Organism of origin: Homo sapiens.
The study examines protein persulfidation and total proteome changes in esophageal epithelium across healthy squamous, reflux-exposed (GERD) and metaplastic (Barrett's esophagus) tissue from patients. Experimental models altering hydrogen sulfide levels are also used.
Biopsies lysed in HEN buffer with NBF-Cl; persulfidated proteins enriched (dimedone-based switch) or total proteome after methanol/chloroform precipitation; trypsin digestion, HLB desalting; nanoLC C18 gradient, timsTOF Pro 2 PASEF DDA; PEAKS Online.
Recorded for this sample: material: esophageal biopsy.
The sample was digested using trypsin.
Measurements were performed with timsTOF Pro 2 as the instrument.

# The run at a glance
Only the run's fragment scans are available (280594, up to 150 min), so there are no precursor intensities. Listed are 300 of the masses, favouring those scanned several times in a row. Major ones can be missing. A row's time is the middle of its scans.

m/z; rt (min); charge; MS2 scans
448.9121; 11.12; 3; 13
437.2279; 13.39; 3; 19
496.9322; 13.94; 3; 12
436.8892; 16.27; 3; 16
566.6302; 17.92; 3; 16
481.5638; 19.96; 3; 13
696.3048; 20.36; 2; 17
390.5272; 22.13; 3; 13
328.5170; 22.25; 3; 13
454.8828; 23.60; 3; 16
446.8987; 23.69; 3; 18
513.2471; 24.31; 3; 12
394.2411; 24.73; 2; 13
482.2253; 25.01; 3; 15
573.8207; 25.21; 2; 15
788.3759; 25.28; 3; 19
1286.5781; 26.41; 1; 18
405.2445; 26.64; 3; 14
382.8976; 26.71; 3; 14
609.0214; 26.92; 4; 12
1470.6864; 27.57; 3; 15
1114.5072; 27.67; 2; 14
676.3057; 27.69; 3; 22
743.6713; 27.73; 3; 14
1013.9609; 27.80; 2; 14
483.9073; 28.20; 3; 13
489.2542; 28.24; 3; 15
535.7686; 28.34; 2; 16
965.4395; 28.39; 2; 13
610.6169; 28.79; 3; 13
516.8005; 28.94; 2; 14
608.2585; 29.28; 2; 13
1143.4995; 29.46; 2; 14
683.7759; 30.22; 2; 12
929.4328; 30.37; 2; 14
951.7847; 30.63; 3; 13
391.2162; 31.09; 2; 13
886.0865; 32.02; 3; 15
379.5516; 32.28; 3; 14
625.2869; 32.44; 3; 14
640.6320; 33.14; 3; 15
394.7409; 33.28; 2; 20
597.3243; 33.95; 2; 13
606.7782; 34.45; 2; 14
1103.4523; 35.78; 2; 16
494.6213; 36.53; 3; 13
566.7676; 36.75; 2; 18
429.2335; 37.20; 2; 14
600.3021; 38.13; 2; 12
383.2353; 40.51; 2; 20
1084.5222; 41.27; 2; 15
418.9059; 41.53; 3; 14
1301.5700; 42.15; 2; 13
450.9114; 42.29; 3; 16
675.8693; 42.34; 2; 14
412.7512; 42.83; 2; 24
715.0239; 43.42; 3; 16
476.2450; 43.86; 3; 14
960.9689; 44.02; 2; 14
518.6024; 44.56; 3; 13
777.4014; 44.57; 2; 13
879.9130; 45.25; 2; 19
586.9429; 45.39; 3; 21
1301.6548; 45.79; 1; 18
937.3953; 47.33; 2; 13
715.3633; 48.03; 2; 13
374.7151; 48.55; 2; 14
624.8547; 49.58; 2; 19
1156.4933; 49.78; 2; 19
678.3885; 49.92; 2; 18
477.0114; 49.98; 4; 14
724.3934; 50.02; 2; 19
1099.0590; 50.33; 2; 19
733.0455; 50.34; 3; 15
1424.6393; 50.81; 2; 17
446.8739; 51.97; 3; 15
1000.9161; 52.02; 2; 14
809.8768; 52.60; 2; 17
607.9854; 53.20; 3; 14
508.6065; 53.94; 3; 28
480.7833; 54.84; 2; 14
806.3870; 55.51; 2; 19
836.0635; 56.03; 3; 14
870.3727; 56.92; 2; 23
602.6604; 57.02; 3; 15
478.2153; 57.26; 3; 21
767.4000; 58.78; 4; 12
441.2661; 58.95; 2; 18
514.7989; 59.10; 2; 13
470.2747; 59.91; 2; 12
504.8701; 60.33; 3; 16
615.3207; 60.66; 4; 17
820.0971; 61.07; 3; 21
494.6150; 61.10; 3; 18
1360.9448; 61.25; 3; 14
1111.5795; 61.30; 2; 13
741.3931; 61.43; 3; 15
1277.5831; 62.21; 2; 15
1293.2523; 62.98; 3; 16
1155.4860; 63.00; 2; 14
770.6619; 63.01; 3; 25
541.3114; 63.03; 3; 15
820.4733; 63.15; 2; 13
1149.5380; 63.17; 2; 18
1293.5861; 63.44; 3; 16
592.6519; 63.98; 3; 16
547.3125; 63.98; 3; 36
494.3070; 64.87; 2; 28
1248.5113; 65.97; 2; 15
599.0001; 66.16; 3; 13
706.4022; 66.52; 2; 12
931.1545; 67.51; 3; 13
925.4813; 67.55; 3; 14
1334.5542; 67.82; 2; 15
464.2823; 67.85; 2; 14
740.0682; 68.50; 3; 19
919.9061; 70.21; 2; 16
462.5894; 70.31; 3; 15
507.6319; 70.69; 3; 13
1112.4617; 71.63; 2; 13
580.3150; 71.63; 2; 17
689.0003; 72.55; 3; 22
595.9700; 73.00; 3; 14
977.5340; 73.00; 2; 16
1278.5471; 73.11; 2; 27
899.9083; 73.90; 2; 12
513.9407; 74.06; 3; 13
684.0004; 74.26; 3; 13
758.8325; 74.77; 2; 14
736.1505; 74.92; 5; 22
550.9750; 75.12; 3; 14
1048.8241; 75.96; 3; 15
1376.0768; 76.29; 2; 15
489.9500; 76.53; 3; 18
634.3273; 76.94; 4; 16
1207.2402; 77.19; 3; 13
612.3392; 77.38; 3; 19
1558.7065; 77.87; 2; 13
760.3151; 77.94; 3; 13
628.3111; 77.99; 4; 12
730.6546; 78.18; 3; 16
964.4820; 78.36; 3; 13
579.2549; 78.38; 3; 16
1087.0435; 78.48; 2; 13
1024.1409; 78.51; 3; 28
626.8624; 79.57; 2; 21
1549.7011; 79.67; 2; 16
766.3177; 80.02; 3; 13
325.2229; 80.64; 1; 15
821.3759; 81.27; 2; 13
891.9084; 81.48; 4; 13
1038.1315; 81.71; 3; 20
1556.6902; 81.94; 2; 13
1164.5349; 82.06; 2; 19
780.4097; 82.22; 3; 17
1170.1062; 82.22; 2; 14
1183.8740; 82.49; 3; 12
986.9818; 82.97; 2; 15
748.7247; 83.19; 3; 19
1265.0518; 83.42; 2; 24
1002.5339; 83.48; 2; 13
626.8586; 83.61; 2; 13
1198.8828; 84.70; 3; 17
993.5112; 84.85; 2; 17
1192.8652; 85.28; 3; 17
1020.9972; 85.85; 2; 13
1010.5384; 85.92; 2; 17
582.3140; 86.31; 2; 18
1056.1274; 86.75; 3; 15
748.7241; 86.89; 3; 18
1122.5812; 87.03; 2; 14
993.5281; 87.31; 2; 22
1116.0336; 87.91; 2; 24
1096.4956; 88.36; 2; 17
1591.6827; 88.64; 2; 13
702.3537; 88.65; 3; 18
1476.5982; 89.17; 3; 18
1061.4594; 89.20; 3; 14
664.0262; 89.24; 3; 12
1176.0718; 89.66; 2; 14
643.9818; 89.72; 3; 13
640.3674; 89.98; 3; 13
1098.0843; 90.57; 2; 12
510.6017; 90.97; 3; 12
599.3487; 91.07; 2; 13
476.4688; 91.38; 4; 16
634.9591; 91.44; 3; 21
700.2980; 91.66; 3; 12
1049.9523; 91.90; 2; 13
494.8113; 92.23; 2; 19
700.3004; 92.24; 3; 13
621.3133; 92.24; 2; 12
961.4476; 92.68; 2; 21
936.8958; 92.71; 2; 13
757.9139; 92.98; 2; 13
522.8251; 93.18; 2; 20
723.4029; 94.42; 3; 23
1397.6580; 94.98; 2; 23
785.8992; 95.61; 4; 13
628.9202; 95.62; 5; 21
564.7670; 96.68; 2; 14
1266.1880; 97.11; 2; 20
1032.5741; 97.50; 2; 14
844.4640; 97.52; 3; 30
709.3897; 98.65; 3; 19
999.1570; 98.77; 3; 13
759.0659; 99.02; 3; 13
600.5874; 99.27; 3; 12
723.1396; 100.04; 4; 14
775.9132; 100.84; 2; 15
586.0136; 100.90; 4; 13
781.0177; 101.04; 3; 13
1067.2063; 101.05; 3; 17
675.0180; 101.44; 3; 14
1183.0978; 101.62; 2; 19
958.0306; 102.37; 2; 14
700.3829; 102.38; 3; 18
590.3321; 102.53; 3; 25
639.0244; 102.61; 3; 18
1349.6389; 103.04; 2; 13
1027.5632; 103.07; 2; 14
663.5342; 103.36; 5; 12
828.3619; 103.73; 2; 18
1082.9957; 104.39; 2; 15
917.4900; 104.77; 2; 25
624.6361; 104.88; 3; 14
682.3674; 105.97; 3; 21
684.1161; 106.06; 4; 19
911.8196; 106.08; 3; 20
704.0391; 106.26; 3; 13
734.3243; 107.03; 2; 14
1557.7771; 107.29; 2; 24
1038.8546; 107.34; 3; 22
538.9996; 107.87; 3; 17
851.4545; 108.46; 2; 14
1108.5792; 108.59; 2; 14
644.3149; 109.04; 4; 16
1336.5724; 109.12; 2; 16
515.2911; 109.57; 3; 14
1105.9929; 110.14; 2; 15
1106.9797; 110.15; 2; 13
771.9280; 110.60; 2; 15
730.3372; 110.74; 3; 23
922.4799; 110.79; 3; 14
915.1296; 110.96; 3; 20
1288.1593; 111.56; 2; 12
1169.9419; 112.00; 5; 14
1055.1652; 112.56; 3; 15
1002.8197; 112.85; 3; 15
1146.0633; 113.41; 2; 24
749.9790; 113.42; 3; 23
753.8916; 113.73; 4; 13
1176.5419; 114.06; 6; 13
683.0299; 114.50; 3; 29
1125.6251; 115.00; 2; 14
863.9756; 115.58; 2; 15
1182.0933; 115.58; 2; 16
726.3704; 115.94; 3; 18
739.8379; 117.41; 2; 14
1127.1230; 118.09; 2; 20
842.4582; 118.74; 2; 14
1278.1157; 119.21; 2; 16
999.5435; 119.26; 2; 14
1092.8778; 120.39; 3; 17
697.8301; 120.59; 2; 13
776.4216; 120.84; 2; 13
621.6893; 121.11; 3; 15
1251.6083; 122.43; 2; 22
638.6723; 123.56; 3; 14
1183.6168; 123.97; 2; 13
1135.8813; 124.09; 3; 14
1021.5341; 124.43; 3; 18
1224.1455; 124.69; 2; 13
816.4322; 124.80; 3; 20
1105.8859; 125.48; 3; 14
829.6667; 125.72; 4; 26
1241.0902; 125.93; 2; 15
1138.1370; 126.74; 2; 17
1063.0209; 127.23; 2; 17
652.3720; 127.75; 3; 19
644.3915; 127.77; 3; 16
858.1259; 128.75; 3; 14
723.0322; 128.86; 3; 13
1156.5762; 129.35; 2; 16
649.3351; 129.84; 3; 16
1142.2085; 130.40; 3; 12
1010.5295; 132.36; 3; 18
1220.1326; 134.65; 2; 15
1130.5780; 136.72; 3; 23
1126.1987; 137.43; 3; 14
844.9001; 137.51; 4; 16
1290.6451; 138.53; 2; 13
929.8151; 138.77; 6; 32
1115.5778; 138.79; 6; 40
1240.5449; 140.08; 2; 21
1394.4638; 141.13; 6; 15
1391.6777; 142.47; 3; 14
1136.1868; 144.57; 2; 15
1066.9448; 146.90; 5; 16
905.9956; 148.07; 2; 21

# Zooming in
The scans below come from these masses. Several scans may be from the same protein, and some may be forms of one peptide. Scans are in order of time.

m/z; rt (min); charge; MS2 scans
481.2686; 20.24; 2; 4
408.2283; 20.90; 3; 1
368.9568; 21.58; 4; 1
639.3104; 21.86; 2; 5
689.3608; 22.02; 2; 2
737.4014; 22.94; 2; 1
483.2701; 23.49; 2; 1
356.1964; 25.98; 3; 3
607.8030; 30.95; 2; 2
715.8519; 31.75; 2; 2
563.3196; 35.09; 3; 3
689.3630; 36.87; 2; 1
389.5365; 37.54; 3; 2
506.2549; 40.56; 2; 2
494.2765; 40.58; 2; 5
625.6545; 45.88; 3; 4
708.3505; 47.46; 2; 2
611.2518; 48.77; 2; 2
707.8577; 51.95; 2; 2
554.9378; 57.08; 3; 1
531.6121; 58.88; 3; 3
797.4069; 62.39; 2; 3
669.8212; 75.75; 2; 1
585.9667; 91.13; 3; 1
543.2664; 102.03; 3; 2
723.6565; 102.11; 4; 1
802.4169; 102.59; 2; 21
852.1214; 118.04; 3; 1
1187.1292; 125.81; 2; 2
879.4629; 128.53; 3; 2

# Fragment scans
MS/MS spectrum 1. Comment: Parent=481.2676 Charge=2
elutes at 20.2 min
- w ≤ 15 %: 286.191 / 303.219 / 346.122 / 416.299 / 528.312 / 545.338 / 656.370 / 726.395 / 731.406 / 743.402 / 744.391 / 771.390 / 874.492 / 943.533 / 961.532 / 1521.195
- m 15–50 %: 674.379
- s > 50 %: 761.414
Putative peptide: SLSEEIKR (very high)
Labelled peaks: 286.191 y2-NH3 | 303.219 y2 | 346.122 internal-SEE | 416.299 y3 | 528.312 y4-NH3 | 545.338 y4 | 656.370 y5-H2O | 674.379 y5 | 743.402 y6-H2O | 744.391 y6-NH3 | 761.414 y6 | 874.492 y7 | 961.532 p

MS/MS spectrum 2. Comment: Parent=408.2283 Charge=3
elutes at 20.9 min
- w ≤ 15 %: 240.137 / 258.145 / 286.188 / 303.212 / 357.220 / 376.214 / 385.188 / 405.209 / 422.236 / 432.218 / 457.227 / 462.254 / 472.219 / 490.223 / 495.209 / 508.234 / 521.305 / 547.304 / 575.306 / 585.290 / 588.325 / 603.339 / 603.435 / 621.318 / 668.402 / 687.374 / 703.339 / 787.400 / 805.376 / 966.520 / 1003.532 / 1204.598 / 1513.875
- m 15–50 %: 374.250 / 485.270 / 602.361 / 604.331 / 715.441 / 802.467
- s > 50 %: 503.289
Putative peptide: EKYSLVEAKR (very high)
Labelled peaks: 240.137 b2-H2O | 258.145 b2 | 286.188 y2-NH3 | 303.212 y2 | 357.220 y3-NH3 | 374.250 y3 | 485.270 y4-H2O | 490.223 b4-H2O | 503.289 y4 | 508.234 b4 | 602.361 y5 | 621.318 b5 | 715.441 y6 | 802.467 y7

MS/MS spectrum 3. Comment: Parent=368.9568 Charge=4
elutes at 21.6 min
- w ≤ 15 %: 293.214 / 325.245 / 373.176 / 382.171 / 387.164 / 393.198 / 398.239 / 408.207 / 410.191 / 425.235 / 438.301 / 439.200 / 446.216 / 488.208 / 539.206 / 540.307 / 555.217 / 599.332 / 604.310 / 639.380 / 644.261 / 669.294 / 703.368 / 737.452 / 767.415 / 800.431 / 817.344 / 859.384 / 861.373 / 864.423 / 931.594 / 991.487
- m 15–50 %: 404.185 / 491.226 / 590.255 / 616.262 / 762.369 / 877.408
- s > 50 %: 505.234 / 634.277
Putative peptide: LKQLIDKETNDR (high)
Labelled peaks: 373.176 y6-NH3²⁺ | 387.164 y3-NH3 | 404.185 y3 | 439.200 y7²⁺ | 488.208 y4-NH3 | 505.234 y4 | 616.262 y5-H2O | 634.277 y5 | 762.369 y6 | 859.384 y7-H2O | 877.408 y7

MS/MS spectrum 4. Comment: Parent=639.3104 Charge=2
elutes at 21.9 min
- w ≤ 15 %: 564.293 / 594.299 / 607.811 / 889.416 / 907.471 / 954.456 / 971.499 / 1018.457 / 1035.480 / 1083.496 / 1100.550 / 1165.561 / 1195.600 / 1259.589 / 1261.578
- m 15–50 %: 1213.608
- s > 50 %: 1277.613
Putative peptide: LEEELEGM[Oxidation]RR (low)
Labelled peaks: 889.416 y7-NH3 | 1018.457 y8-NH3 | 1035.480 y8 | 1277.613 p

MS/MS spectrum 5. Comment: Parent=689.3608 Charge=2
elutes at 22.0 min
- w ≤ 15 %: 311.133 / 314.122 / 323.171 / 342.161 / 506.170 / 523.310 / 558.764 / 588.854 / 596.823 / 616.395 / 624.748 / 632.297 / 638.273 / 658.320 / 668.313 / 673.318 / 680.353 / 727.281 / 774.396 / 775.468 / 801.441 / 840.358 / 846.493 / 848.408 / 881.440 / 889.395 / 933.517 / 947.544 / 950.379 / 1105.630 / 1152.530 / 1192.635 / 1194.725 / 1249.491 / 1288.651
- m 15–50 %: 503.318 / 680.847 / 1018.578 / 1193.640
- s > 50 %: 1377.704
Putative peptide: ANSSATETIN[Deamidated]KLK (moderate)
Labelled peaks: 503.318 y4 | 596.823 y11²⁺ | 616.395 y5 | 680.353 p-H2O²⁺ | 680.847 p-NH3²⁺ | 846.493 y7 | 947.544 y8 | 1018.578 y9 | 1105.630 y10 | 1192.635 y11 | 1288.651 y12-H2O

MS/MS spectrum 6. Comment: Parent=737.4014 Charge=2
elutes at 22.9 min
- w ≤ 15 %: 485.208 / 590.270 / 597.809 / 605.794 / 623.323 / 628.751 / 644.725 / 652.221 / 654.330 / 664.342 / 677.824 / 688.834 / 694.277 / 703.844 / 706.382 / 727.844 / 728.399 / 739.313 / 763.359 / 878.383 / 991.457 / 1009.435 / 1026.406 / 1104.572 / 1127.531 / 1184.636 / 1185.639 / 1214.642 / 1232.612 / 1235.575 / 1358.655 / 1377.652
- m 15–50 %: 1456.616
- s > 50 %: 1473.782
Putative peptide: LKQLIDKETN[Deamidated]DR (moderate)
Labelled peaks: 728.399 p-H2O²⁺ | 763.359 y6 | 878.383 y7 | 991.457 y8 | 1104.572 y9 | 1184.636 b10 | 1185.639 b10 M+1 | 1232.612 y10 | 1473.782 p

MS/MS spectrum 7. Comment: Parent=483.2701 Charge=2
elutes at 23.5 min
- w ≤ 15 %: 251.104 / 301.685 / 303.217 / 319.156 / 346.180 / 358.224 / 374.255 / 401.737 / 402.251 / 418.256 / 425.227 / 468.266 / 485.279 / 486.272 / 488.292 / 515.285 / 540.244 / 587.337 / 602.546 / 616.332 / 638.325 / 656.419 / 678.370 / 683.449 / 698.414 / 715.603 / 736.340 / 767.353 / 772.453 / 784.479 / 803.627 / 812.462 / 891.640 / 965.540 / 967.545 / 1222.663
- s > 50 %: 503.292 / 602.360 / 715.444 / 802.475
Compared with scan 2, the neutral mass is about 257.14 Da lighter. The peaks in common include that scan's y2, y3, y4, y5, y6 and y7. Shifted by that mass: scan 2's b4 to 251.104 (b2 here).
Putative peptide: YSLVEAKR (very high)
Labelled peaks: 251.104 b2 | 301.685 y5²⁺ | 303.217 y2 | 346.180 b3-H2O | 358.224 y6²⁺ | 374.255 y3 | 401.737 y7²⁺ | 485.279 y4-H2O | 486.272 y4-NH3 | 503.292 y4 | 602.360 y5 | 698.414 y6-NH3 | 715.444 y6 | 784.479 y7-H2O | 802.475 y7 | 965.540 p

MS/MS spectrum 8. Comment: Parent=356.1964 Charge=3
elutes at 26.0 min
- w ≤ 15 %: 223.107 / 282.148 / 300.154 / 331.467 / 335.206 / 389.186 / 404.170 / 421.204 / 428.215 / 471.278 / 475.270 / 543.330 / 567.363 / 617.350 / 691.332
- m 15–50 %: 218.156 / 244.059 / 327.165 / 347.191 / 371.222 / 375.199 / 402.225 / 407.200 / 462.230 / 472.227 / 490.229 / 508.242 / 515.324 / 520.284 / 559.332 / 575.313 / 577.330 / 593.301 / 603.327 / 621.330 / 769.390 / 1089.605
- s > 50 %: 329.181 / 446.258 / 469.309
Compared with scan 2, this peptide measures about 156.10 Da lighter. The peaks in common include scan 2's b4 and b5. Moved by the same mass: that scan's y4 to 347.191 (y3 here), y5 to 446.258 (y4 here).
Putative peptide: EKYSLVEAK (very high)
Labelled peaks: 300.154 internal-VEA | 329.181 y3-H2O | 347.191 y3 | 421.204 b3 | 446.258 y4 | 490.229 b4-H2O | 508.242 b4 | 621.330 b5

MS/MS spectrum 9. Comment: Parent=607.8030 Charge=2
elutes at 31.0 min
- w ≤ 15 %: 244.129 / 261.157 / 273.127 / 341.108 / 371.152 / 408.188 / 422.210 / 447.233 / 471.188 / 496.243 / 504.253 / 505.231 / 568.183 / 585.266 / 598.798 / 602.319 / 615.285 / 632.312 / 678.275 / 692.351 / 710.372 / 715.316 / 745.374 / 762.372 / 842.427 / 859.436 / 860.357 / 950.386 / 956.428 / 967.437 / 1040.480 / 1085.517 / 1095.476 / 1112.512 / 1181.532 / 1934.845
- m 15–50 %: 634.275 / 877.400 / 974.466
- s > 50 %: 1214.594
Relative to scan 3, the neutral mass is about 258.21 Da lighter. Shared peaks include scan 3's y4, y5, y6 and y7.
Putative peptide: [Gln->pyro-Glu]-QLIDKETNDR (very high)
Labelled peaks: 505.231 y4 | 598.798 p-H2O²⁺ | 634.275 y5 | 692.351 b6-H2O | 710.372 b6 | 762.372 y6 | 877.400 y7 | 1040.480 b9 | 1214.594 p
Likely also present: NQDNLQGWNK (2+), giving 261.157 y2 | 447.233 y3 | 504.253 y4 | 632.312 y5 | 859.436 y7 | 974.466 y8

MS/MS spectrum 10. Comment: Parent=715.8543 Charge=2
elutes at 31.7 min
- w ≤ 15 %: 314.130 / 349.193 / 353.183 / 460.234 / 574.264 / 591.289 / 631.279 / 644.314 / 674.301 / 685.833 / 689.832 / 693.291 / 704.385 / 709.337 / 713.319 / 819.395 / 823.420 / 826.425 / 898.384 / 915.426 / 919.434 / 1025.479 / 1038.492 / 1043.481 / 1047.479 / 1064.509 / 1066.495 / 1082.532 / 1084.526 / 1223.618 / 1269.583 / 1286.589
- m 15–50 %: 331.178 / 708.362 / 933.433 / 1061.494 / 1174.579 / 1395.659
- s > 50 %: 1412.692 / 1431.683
Putative peptide: QQIQNDLNQW[Oxidation]K (moderate)
Labelled peaks: 331.178 y2-H2O | 349.193 y2 | 353.183 b3-NH3 | 574.264 y4-NH3 | 591.289 y4 | 704.385 y5 | 709.337 b6-H2O | 819.395 y6 | 915.426 y7-H2O | 933.433 y7 | 1043.481 y8-H2O | 1061.494 y8 | 1064.509 b9-H2O | 1082.532 b9 | 1174.579 y9

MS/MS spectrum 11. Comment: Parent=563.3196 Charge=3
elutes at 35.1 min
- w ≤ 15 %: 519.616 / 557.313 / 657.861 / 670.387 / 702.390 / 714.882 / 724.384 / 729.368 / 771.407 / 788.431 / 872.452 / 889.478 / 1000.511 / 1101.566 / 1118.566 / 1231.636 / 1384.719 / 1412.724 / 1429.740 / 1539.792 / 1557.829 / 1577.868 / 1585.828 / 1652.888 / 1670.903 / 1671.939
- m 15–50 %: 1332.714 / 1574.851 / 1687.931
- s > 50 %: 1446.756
Putative peptide: LKNTLTQTTENLRR (high)
Labelled peaks: 557.313 p-H2O³⁺ | 657.861 y11-H2O²⁺ | 714.882 y12-H2O²⁺ | 771.407 y6-NH3 | 788.431 y6 | 872.452 y7-NH3 | 889.478 y7 | 1000.511 y8-NH3 | 1101.566 y9-NH3 | 1332.714 y11 | 1429.740 y12-NH3 | 1446.756 y12 | 1557.829 y13-NH3 | 1574.851 y13 | 1687.931 p

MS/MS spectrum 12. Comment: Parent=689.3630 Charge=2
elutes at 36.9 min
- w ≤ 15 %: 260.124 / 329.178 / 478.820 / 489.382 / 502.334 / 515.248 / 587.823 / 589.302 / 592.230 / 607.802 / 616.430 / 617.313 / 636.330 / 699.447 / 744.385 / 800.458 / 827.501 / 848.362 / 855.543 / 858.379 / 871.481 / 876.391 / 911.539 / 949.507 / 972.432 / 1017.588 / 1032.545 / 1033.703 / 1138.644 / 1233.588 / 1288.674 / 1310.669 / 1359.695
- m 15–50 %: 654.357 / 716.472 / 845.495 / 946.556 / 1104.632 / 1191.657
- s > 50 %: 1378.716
Putative peptide: AN[Deamidated]SSATETINKLK (high)
Labelled peaks: 260.124 internal-SAT | 502.334 y4 | 587.823 y11-NH3²⁺ | 607.802 b12-NH3²⁺ | 699.447 y6-NH3 | 716.472 y6 | 827.501 y7-H2O | 845.495 y7 | 858.379 b9-H2O | 876.391 b9 | 946.556 y8 | 972.432 b10-H2O | 1017.588 y9 | 1104.632 y10 | 1191.657 y11 | 1288.674 y12-H2O

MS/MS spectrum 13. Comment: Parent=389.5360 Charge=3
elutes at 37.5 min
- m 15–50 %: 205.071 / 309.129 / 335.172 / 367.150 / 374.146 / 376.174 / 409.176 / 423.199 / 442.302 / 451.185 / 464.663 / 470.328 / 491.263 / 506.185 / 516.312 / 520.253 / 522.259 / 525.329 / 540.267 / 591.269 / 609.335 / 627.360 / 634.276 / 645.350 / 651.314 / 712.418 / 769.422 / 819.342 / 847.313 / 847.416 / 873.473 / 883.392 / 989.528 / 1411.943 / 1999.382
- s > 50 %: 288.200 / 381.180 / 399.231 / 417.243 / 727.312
Putative peptide: unassigned

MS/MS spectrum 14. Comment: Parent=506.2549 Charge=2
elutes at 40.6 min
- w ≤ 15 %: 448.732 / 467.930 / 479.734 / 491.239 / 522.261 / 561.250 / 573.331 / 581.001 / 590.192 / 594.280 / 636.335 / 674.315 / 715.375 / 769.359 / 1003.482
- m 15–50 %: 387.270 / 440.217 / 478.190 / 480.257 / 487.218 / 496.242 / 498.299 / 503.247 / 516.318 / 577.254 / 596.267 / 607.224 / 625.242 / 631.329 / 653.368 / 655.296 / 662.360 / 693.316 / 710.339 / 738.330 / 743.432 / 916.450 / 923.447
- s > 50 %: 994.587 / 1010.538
Putative peptide: DLKDEIVR with an aluminium ion in place of three protons (+23.958 Da) (unlocalised) (high)
Labelled peaks: 387.270 y3 | 478.190 b4-H2O | 498.299 y4-H2O | 516.318 y4 | 607.224 b5-H2O | 625.242 b5 | 631.329 y5 | 738.330 b6

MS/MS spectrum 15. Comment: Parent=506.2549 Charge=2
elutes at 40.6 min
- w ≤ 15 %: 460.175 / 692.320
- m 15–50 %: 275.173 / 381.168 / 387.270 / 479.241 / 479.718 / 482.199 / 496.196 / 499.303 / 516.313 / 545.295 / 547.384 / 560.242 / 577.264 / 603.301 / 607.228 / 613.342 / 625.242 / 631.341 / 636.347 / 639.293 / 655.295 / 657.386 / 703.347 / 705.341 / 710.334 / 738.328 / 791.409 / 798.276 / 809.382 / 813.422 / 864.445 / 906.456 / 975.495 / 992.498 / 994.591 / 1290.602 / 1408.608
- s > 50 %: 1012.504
Same precursor as scan 14 and at about the same time. A modification may sit on another residue here, which would move the fragments between the two sites. Recurring here: that scan's b5, b6, y3 and y4.
Putative peptide: DLKDEIVR with an aluminium ion in place of three protons (+23.958 Da) (unlocalised) (high)
Labelled peaks: 387.270 y3 | 496.196 b4 | 516.313 y4 | 607.228 b5-H2O | 625.242 b5 | 655.295 y5 | 738.328 b6

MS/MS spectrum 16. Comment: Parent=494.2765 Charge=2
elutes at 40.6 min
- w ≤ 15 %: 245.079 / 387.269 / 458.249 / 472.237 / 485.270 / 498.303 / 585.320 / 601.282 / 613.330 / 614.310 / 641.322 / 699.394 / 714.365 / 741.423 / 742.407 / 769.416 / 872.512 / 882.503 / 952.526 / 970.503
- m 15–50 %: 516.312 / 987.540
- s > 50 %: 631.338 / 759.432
Relative to scan 14, the neutral mass is about 23.96 Da lighter. Recurring here: that scan's y3, y4 and y5. Moved by the same mass: that scan's b5 to 601.282, b6 to 714.365.
Putative peptide: DLKDEIVR (very high)
Labelled peaks: 387.269 y3 | 472.237 b4 | 485.270 p-H2O²⁺ | 498.303 y4-H2O | 516.312 y4 | 601.282 b5 | 613.330 y5-H2O | 614.310 y5-NH3 | 631.338 y5 | 714.365 b6 | 741.423 y6-H2O | 742.407 y6-NH3 | 759.432 y6 | 872.512 y7 | 987.540 p

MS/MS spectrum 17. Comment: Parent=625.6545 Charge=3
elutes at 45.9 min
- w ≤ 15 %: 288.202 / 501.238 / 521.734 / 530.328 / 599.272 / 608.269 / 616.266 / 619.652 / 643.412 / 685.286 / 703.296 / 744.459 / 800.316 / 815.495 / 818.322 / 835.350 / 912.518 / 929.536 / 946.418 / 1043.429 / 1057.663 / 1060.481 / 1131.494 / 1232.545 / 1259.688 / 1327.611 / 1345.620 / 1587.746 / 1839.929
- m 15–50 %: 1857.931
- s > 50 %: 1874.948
Putative peptide: GRSEADSDKNATILELR (very high)
Labelled peaks: 288.202 y2 | 501.238 b5 | 521.734 b10-H2O²⁺ | 530.328 y4 | 608.269 b12-NH3²⁺ | 616.266 b6 | 619.652 p-H2O³⁺ | 643.412 y5 | 685.286 b7-H2O | 703.296 b7 | 744.459 y6 | 800.316 b8-H2O | 815.495 y7 | 818.322 b8 | 912.518 y8-NH3 | 929.536 y8 | 946.418 b9 | 1043.429 b10-NH3 | 1131.494 b11 | 1232.545 b12 | 1259.688 y11 | 1327.611 b13-H2O | 1345.620 b13 | 1587.746 b15 | 1874.948 p

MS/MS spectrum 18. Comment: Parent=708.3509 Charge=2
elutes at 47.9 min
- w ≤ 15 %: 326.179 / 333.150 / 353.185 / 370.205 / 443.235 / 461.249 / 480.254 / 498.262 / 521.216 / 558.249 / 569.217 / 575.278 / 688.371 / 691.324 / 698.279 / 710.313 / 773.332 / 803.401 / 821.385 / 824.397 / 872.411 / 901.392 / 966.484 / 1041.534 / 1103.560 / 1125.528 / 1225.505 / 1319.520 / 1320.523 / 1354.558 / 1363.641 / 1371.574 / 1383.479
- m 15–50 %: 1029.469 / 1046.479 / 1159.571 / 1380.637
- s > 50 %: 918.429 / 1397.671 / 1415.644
Putative peptide: QQIQN[Deamidated]DLNQWK (very high)
Labelled peaks: 353.185 b3-NH3 | 370.205 b3 | 443.235 y3-H2O | 461.249 y3 | 480.254 b4-H2O | 498.262 b4 | 688.371 y5 | 710.313 b6-H2O | 803.401 y6 | 901.392 y7-NH3 | 918.429 y7 | 1029.469 y8-NH3 | 1046.479 y8 | 1159.571 y9

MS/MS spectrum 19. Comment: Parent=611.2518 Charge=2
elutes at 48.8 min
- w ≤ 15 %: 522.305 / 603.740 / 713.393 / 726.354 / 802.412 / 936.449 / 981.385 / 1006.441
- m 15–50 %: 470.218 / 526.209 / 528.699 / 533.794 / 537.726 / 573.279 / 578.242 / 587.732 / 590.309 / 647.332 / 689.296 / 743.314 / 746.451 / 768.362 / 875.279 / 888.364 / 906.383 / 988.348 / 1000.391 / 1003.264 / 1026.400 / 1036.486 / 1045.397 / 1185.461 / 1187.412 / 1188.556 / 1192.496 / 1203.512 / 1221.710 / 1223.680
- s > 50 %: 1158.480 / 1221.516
Putative peptide: WEYENELSK with an aluminium ion in place of three protons (+23.958 Da) (unlocalised) (high)
Labelled peaks: 573.279 y5-NH3 | 590.309 y5 | 743.314 y6 | 875.279 b6 | 888.364 y7-H2O | 906.383 y7 | 988.348 b7

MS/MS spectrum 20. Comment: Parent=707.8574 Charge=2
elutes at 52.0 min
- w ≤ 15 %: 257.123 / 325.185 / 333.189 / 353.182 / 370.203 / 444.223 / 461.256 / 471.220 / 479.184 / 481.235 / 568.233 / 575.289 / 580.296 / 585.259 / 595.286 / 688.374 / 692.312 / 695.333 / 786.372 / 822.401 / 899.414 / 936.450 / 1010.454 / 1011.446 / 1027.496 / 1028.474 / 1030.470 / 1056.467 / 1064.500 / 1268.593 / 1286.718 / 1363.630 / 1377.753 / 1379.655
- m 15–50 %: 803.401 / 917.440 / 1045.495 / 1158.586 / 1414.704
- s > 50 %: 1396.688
Relative to scan 18, the neutral mass is about 0.99 Da lighter. The peaks in common include scan 18's b3, y5 and y6. Shifted by that mass: that scan's y7 to 917.440, y8 to 1045.495, y9 to 1158.586.
Putative peptide: QQIQNDLNQWK (very high)
Labelled peaks: 257.123 b2 | 333.189 y2 | 353.182 b3-NH3 | 370.203 b3 | 444.223 y3-NH3 | 471.220 internal-IQND | 481.235 b4-NH3 | 575.289 y4 | 595.286 b5-NH3 | 688.374 y5 | 786.372 y6-NH3 | 803.401 y6 | 822.401 b7-H2O | 917.440 y7 | 936.450 b8-H2O | 1027.496 y8-H2O | 1028.474 y8-NH3 | 1045.495 y8 | 1064.500 b9-H2O | 1158.586 y9 | 1268.593 b10 | 1414.704 p

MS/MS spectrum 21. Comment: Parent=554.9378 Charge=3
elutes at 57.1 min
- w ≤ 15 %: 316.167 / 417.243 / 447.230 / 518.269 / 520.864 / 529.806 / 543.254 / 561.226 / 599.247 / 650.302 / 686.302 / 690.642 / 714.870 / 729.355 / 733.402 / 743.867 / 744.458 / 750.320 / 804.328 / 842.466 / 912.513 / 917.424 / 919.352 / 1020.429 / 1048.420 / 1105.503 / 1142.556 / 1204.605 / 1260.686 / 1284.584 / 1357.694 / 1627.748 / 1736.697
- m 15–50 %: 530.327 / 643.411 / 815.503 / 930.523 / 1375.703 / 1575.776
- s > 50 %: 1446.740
Compared with scan 17, the neutral mass is about 212.15 Da lighter. Recurring here: that scan's y4, y5, y6 and y7. Moved by the same mass: scan 17's b11 to 919.352 (b9 here).
Putative peptide: SEADSDKN[Deamidated]ATILELR (very high)
Labelled peaks: 417.243 y3 | 529.806 y9²⁺ | 530.327 y4 | 643.411 y5 | 714.870 y13-H2O²⁺ | 744.458 y6 | 815.503 y7 | 912.513 y8-H2O | 919.352 b9 | 930.523 y8 | 1260.686 y11 | 1357.694 y12-H2O | 1375.703 y12 | 1446.740 y13 | 1575.776 y14

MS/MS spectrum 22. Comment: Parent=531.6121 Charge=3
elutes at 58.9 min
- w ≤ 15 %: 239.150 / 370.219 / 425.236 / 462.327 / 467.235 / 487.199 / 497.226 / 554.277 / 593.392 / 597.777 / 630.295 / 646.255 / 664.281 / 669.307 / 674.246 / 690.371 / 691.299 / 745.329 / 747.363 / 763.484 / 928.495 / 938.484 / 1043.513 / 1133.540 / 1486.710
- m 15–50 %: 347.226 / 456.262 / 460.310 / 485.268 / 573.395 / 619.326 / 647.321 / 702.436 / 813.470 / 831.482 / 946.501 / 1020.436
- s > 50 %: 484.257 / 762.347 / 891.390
Putative peptide: VRNNYDEEIISLK (very high)
Labelled peaks: 239.150 b2-NH3 | 347.226 y3 | 370.219 b3 | 456.262 a4 | 460.310 y4 | 467.235 b4-NH3 | 484.257 b4 | 487.199 internal-DEEI | 573.395 y5 | 619.326 a5 | 630.295 b5-NH3 | 647.321 b5 | 702.436 y6 | 745.329 b6-NH3 | 762.347 b6 | 813.470 y7-H2O | 831.482 y7 | 891.390 b7 | 928.495 y8-H2O | 946.501 y8 | 1020.436 b8

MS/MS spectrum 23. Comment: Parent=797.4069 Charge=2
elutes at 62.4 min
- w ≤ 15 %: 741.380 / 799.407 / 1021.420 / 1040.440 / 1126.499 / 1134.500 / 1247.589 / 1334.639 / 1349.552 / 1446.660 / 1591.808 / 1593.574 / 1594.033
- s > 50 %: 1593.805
Putative peptide: VRN[Deamidated]NYDEEIISLK (low); alternatively VRNN[Deamidated]YDEEIISLK (very low)
These differ only in where the modification sits.
Labelled peaks, taking the likeliest candidate: 1021.420 b8 | 1134.500 b9 | 1247.589 b10 | 1334.639 b11 | 1593.805 p

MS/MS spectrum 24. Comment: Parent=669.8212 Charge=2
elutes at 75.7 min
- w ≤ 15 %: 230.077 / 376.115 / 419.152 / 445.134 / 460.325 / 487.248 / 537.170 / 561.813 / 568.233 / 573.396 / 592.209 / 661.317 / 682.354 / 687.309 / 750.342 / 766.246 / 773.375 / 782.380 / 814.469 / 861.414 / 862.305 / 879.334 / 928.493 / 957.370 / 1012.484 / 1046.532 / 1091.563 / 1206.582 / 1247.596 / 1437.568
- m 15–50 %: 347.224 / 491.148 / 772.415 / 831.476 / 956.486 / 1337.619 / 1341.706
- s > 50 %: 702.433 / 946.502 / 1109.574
Relative to scan 22, the neutral mass is about 254.19 Da lighter. The peaks in common include that scan's y3, y5, y6, y7 and y8. Shifted by that mass: scan 22's b4 to 230.077 (b2 here), b8 to 766.246 (b6 here).
Putative peptide: N[Deamidated]NYDEEIISLK (low); alternatively NN[Deamidated]YDEEIISLK (low)
These differ only in where the modification sits.
Labelled peaks, taking the likeliest candidate: 230.077 b2 | 347.224 y3 | 376.115 b3-NH3 | 491.148 b4-NH3 | 573.396 y5 | 661.317 p-NH3²⁺ | 702.433 y6 | 766.246 b6 | 814.469 y7-NH3 | 831.476 y7 | 862.305 b7-NH3 | 879.334 b7 | 928.493 y8-H2O | 946.502 y8 | 1091.563 y9-H2O | 1109.574 y9 | 1206.582 y10-NH3

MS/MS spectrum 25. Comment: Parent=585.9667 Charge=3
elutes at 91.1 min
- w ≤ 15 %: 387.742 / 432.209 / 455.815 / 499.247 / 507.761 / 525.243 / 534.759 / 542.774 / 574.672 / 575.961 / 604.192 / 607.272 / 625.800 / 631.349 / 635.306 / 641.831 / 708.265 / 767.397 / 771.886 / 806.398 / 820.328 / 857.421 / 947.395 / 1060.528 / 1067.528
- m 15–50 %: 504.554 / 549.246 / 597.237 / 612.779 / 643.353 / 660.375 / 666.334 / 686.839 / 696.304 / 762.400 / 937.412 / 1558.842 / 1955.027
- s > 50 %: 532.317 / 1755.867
Putative peptide: KSVEEVASEIQPFLR plus an aluminium ion in place of three protons (+23.958 Da), site not determined (low)
Labelled peaks: 532.317 y4 | 597.237 b5 | 612.779 b11²⁺ | 643.353 y5-NH3 | 660.375 y5 | 696.304 b6 | 1755.867 p

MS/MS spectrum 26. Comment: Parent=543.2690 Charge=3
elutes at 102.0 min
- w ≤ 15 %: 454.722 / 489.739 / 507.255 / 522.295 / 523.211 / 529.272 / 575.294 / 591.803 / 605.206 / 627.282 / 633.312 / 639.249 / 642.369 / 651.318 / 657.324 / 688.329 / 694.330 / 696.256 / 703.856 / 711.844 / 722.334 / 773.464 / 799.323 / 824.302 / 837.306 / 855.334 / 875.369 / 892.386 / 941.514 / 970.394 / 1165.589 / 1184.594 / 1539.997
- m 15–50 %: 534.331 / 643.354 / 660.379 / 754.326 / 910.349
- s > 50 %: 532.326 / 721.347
Putative peptide: SVEEVASEIQPFLR plus an aluminium ion in place of three protons (+23.958 Da), site not determined (low)
Labelled peaks: 532.326 y4 | 639.249 b6 | 643.354 y5-NH3 | 660.379 y5 | 721.347 y12²⁺ | 773.464 y6 | 837.306 b8-H2O | 855.334 b8

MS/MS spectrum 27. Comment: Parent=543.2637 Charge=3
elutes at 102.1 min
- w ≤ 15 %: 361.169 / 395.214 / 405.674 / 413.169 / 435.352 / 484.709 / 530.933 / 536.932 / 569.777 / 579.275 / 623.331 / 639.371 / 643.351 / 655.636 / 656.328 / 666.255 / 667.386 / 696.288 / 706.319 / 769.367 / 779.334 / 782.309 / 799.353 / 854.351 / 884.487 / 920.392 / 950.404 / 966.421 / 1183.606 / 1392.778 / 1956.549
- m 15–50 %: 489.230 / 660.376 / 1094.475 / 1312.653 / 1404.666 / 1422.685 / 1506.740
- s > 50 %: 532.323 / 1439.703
Putative peptide: SVEEVASEIQPFLR, carrying an aluminium ion in place of three protons (+23.958 Da) at an undetermined site (low)
Labelled peaks: 532.323 y4 | 643.351 y5-NH3 | 660.376 y5 | 884.487 y7-H2O | 950.404 b9-H2O | 1312.653 y11

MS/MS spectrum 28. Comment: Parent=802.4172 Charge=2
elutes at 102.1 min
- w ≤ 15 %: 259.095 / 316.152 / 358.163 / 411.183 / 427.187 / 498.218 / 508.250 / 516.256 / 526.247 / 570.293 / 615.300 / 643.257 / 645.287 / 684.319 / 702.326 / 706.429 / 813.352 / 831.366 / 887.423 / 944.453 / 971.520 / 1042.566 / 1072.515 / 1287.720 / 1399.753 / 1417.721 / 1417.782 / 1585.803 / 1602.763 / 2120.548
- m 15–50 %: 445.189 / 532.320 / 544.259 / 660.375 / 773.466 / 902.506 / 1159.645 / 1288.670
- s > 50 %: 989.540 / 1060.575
Putative peptide: SVEEVASEIQPFLR (very high)
Labelled peaks: 316.152 b3 | 427.187 b4-H2O | 445.189 b4 | 526.247 b5-H2O | 532.320 y4 | 544.259 b5 | 615.300 b6 | 660.375 y5 | 684.319 b7-H2O | 702.326 b7 | 773.466 y6 | 813.352 b8-H2O | 831.366 b8 | 902.506 y7 | 944.453 b9 | 971.520 y8-H2O | 989.540 y8 | 1042.566 y9-H2O | 1060.575 y9 | 1072.515 b10 | 1159.645 y10 | 1288.670 y11 | 1417.721 y12

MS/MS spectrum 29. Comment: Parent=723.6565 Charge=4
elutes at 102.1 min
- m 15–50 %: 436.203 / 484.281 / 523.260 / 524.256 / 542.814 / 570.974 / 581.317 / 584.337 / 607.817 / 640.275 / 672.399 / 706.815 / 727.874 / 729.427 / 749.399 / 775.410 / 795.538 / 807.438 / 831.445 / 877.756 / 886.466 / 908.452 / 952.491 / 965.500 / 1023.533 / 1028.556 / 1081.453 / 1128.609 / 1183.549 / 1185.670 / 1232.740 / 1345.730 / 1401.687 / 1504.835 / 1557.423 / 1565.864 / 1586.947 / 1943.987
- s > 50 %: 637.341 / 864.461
Putative peptide: KKLISPESTVM[Oxidation]LLEAQAATGGIIDPHR (low)
Labelled peaks: 484.281 b9-NH3²⁺ | 524.256 y4 | 637.341 y5 | 807.438 y7 | 831.445 y16²⁺ | 864.461 y8 | 965.500 y9

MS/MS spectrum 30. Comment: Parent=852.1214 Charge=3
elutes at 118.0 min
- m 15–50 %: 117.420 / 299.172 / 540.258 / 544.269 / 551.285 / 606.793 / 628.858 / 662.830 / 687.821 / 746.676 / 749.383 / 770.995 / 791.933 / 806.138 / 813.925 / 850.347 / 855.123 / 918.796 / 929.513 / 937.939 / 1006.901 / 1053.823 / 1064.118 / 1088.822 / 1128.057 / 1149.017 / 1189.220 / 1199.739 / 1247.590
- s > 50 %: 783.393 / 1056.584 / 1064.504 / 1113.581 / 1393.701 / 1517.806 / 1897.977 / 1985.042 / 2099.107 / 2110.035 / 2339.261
Putative peptide: unidentified

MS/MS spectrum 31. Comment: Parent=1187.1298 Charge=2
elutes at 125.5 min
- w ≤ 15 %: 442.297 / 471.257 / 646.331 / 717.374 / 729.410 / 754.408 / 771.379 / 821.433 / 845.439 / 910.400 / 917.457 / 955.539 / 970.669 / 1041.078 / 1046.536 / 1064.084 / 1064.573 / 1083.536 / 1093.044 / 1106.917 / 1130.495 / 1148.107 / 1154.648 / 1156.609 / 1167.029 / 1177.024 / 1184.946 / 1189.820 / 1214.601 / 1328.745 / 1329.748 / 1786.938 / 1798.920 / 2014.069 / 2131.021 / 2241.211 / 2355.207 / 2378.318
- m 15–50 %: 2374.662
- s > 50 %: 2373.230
Putative peptide: KLISPESTVM[Oxidation]LLEAQAATGGIID (high)
Labelled peaks: 442.297 b4 | 646.331 y7 | 717.374 y8 | 729.410 b13²⁺ | 845.439 y9 | 955.539 b9 | 1064.084 b21²⁺ | 1328.745 b12 | 1329.748 b12 M+1 | 2014.069 b20

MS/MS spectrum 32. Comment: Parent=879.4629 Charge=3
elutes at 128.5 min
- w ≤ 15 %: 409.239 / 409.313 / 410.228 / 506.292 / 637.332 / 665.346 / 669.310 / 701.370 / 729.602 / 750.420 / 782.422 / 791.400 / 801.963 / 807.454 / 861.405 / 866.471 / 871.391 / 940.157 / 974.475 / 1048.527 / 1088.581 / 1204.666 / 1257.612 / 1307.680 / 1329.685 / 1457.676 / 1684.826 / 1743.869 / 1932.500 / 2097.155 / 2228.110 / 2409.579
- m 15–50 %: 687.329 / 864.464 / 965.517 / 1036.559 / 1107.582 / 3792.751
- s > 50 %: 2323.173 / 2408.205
Putative peptide: LISPESTVM[Oxidation]LLEAQAATGGIIDPHR selected as M+1 (high)
Labelled peaks: 637.332 y5 | 750.420 y6 | 807.454 y7 | 864.464 y8 | 965.517 y9 | 974.475 b9 | 1036.559 y10 | 1048.527 y20²⁺ | 1107.582 y11 | 1329.685 b12

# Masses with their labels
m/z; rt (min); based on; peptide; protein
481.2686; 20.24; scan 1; SLSEEIKR; DSP
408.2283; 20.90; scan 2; EKYSLVEAKR; DSP
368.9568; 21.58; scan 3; LKQLIDKETNDR; DSP
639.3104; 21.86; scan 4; LEEELEGM[Oxidation]RR (uncertain); DSP, if the peptide is right
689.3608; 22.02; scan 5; ANSSATETIN[Deamidated]KLK (uncertain); DSP, if the peptide is right
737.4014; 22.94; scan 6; LKQLIDKETN[Deamidated]DR (uncertain); DSP, if the peptide is right
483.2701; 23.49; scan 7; YSLVEAKR; DSP
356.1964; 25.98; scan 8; EKYSLVEAK; DSP
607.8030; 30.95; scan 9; [Gln->pyro-Glu]-QLIDKETNDR; DSP
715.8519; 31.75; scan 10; QQIQNDLNQW[Oxidation]K (uncertain); DSP, if the peptide is right
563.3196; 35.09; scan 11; LKNTLTQTTENLRR; DSP
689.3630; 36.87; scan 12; AN[Deamidated]SSATETINKLK; DSP
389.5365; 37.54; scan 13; unknown; -
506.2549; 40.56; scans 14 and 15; DLKDEIVR, carrying an aluminium ion in place of three protons (+23.958 Da) at an undetermined site; DSP
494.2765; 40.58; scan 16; DLKDEIVR; DSP
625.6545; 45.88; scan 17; GRSEADSDKNATILELR; DSP
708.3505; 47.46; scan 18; QQIQN[Deamidated]DLNQWK; DSP
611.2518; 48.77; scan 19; WEYENELSK + an aluminium ion in place of three protons (+23.958 Da) (site open); DSP
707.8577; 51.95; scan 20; QQIQNDLNQWK; DSP
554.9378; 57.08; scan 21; SEADSDKN[Deamidated]ATILELR; DSP
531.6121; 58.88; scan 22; VRNNYDEEIISLK; DSP
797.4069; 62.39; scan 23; VRN[Deamidated]NYDEEIISLK (only a guess); DSP, if the peptide is right
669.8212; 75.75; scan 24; N[Deamidated]NYDEEIISLK (site uncertain); DSP
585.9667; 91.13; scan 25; KSVEEVASEIQPFLR, carrying an aluminium ion in place of three protons (+23.958 Da) at an undetermined site (only a guess); DSP, if the peptide is right
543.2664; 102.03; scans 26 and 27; SVEEVASEIQPFLR + an aluminium ion in place of three protons (+23.958 Da) (site open) (only a guess); DSP, if the peptide is right
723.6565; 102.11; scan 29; KKLISPESTVM[Oxidation]LLEAQAATGGIIDPHR (uncertain); DSP, if the peptide is right
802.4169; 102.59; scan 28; SVEEVASEIQPFLR; DSP
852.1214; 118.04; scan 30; unknown; -
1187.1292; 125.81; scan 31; KLISPESTVM[Oxidation]LLEAQAATGGIID; DSP
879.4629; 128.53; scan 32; LISPESTVM[Oxidation]LLEAQAATGGIIDPHR selected as M+1; DSP

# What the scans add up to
- Scans 1, 2, 3, 7, 8, 9, 11, 12, 14, 15, 16, 17, 18, 19, 20, 21, 22, 24, 28, 31 and 32: 18 peptides of Desmoplakin (DSP, P15924). These scans cover residues 1248-1255, 1342-1363, 1404-1425, 1486-1497, 1517-1529, 1737-1753, 1858-1868, 2000-2013, 2027-2036 and 2038-2063 of its 2871 residues. Scans 4, 5, 6, 10, 23, 25, 26, 27 and 29 may belong here too.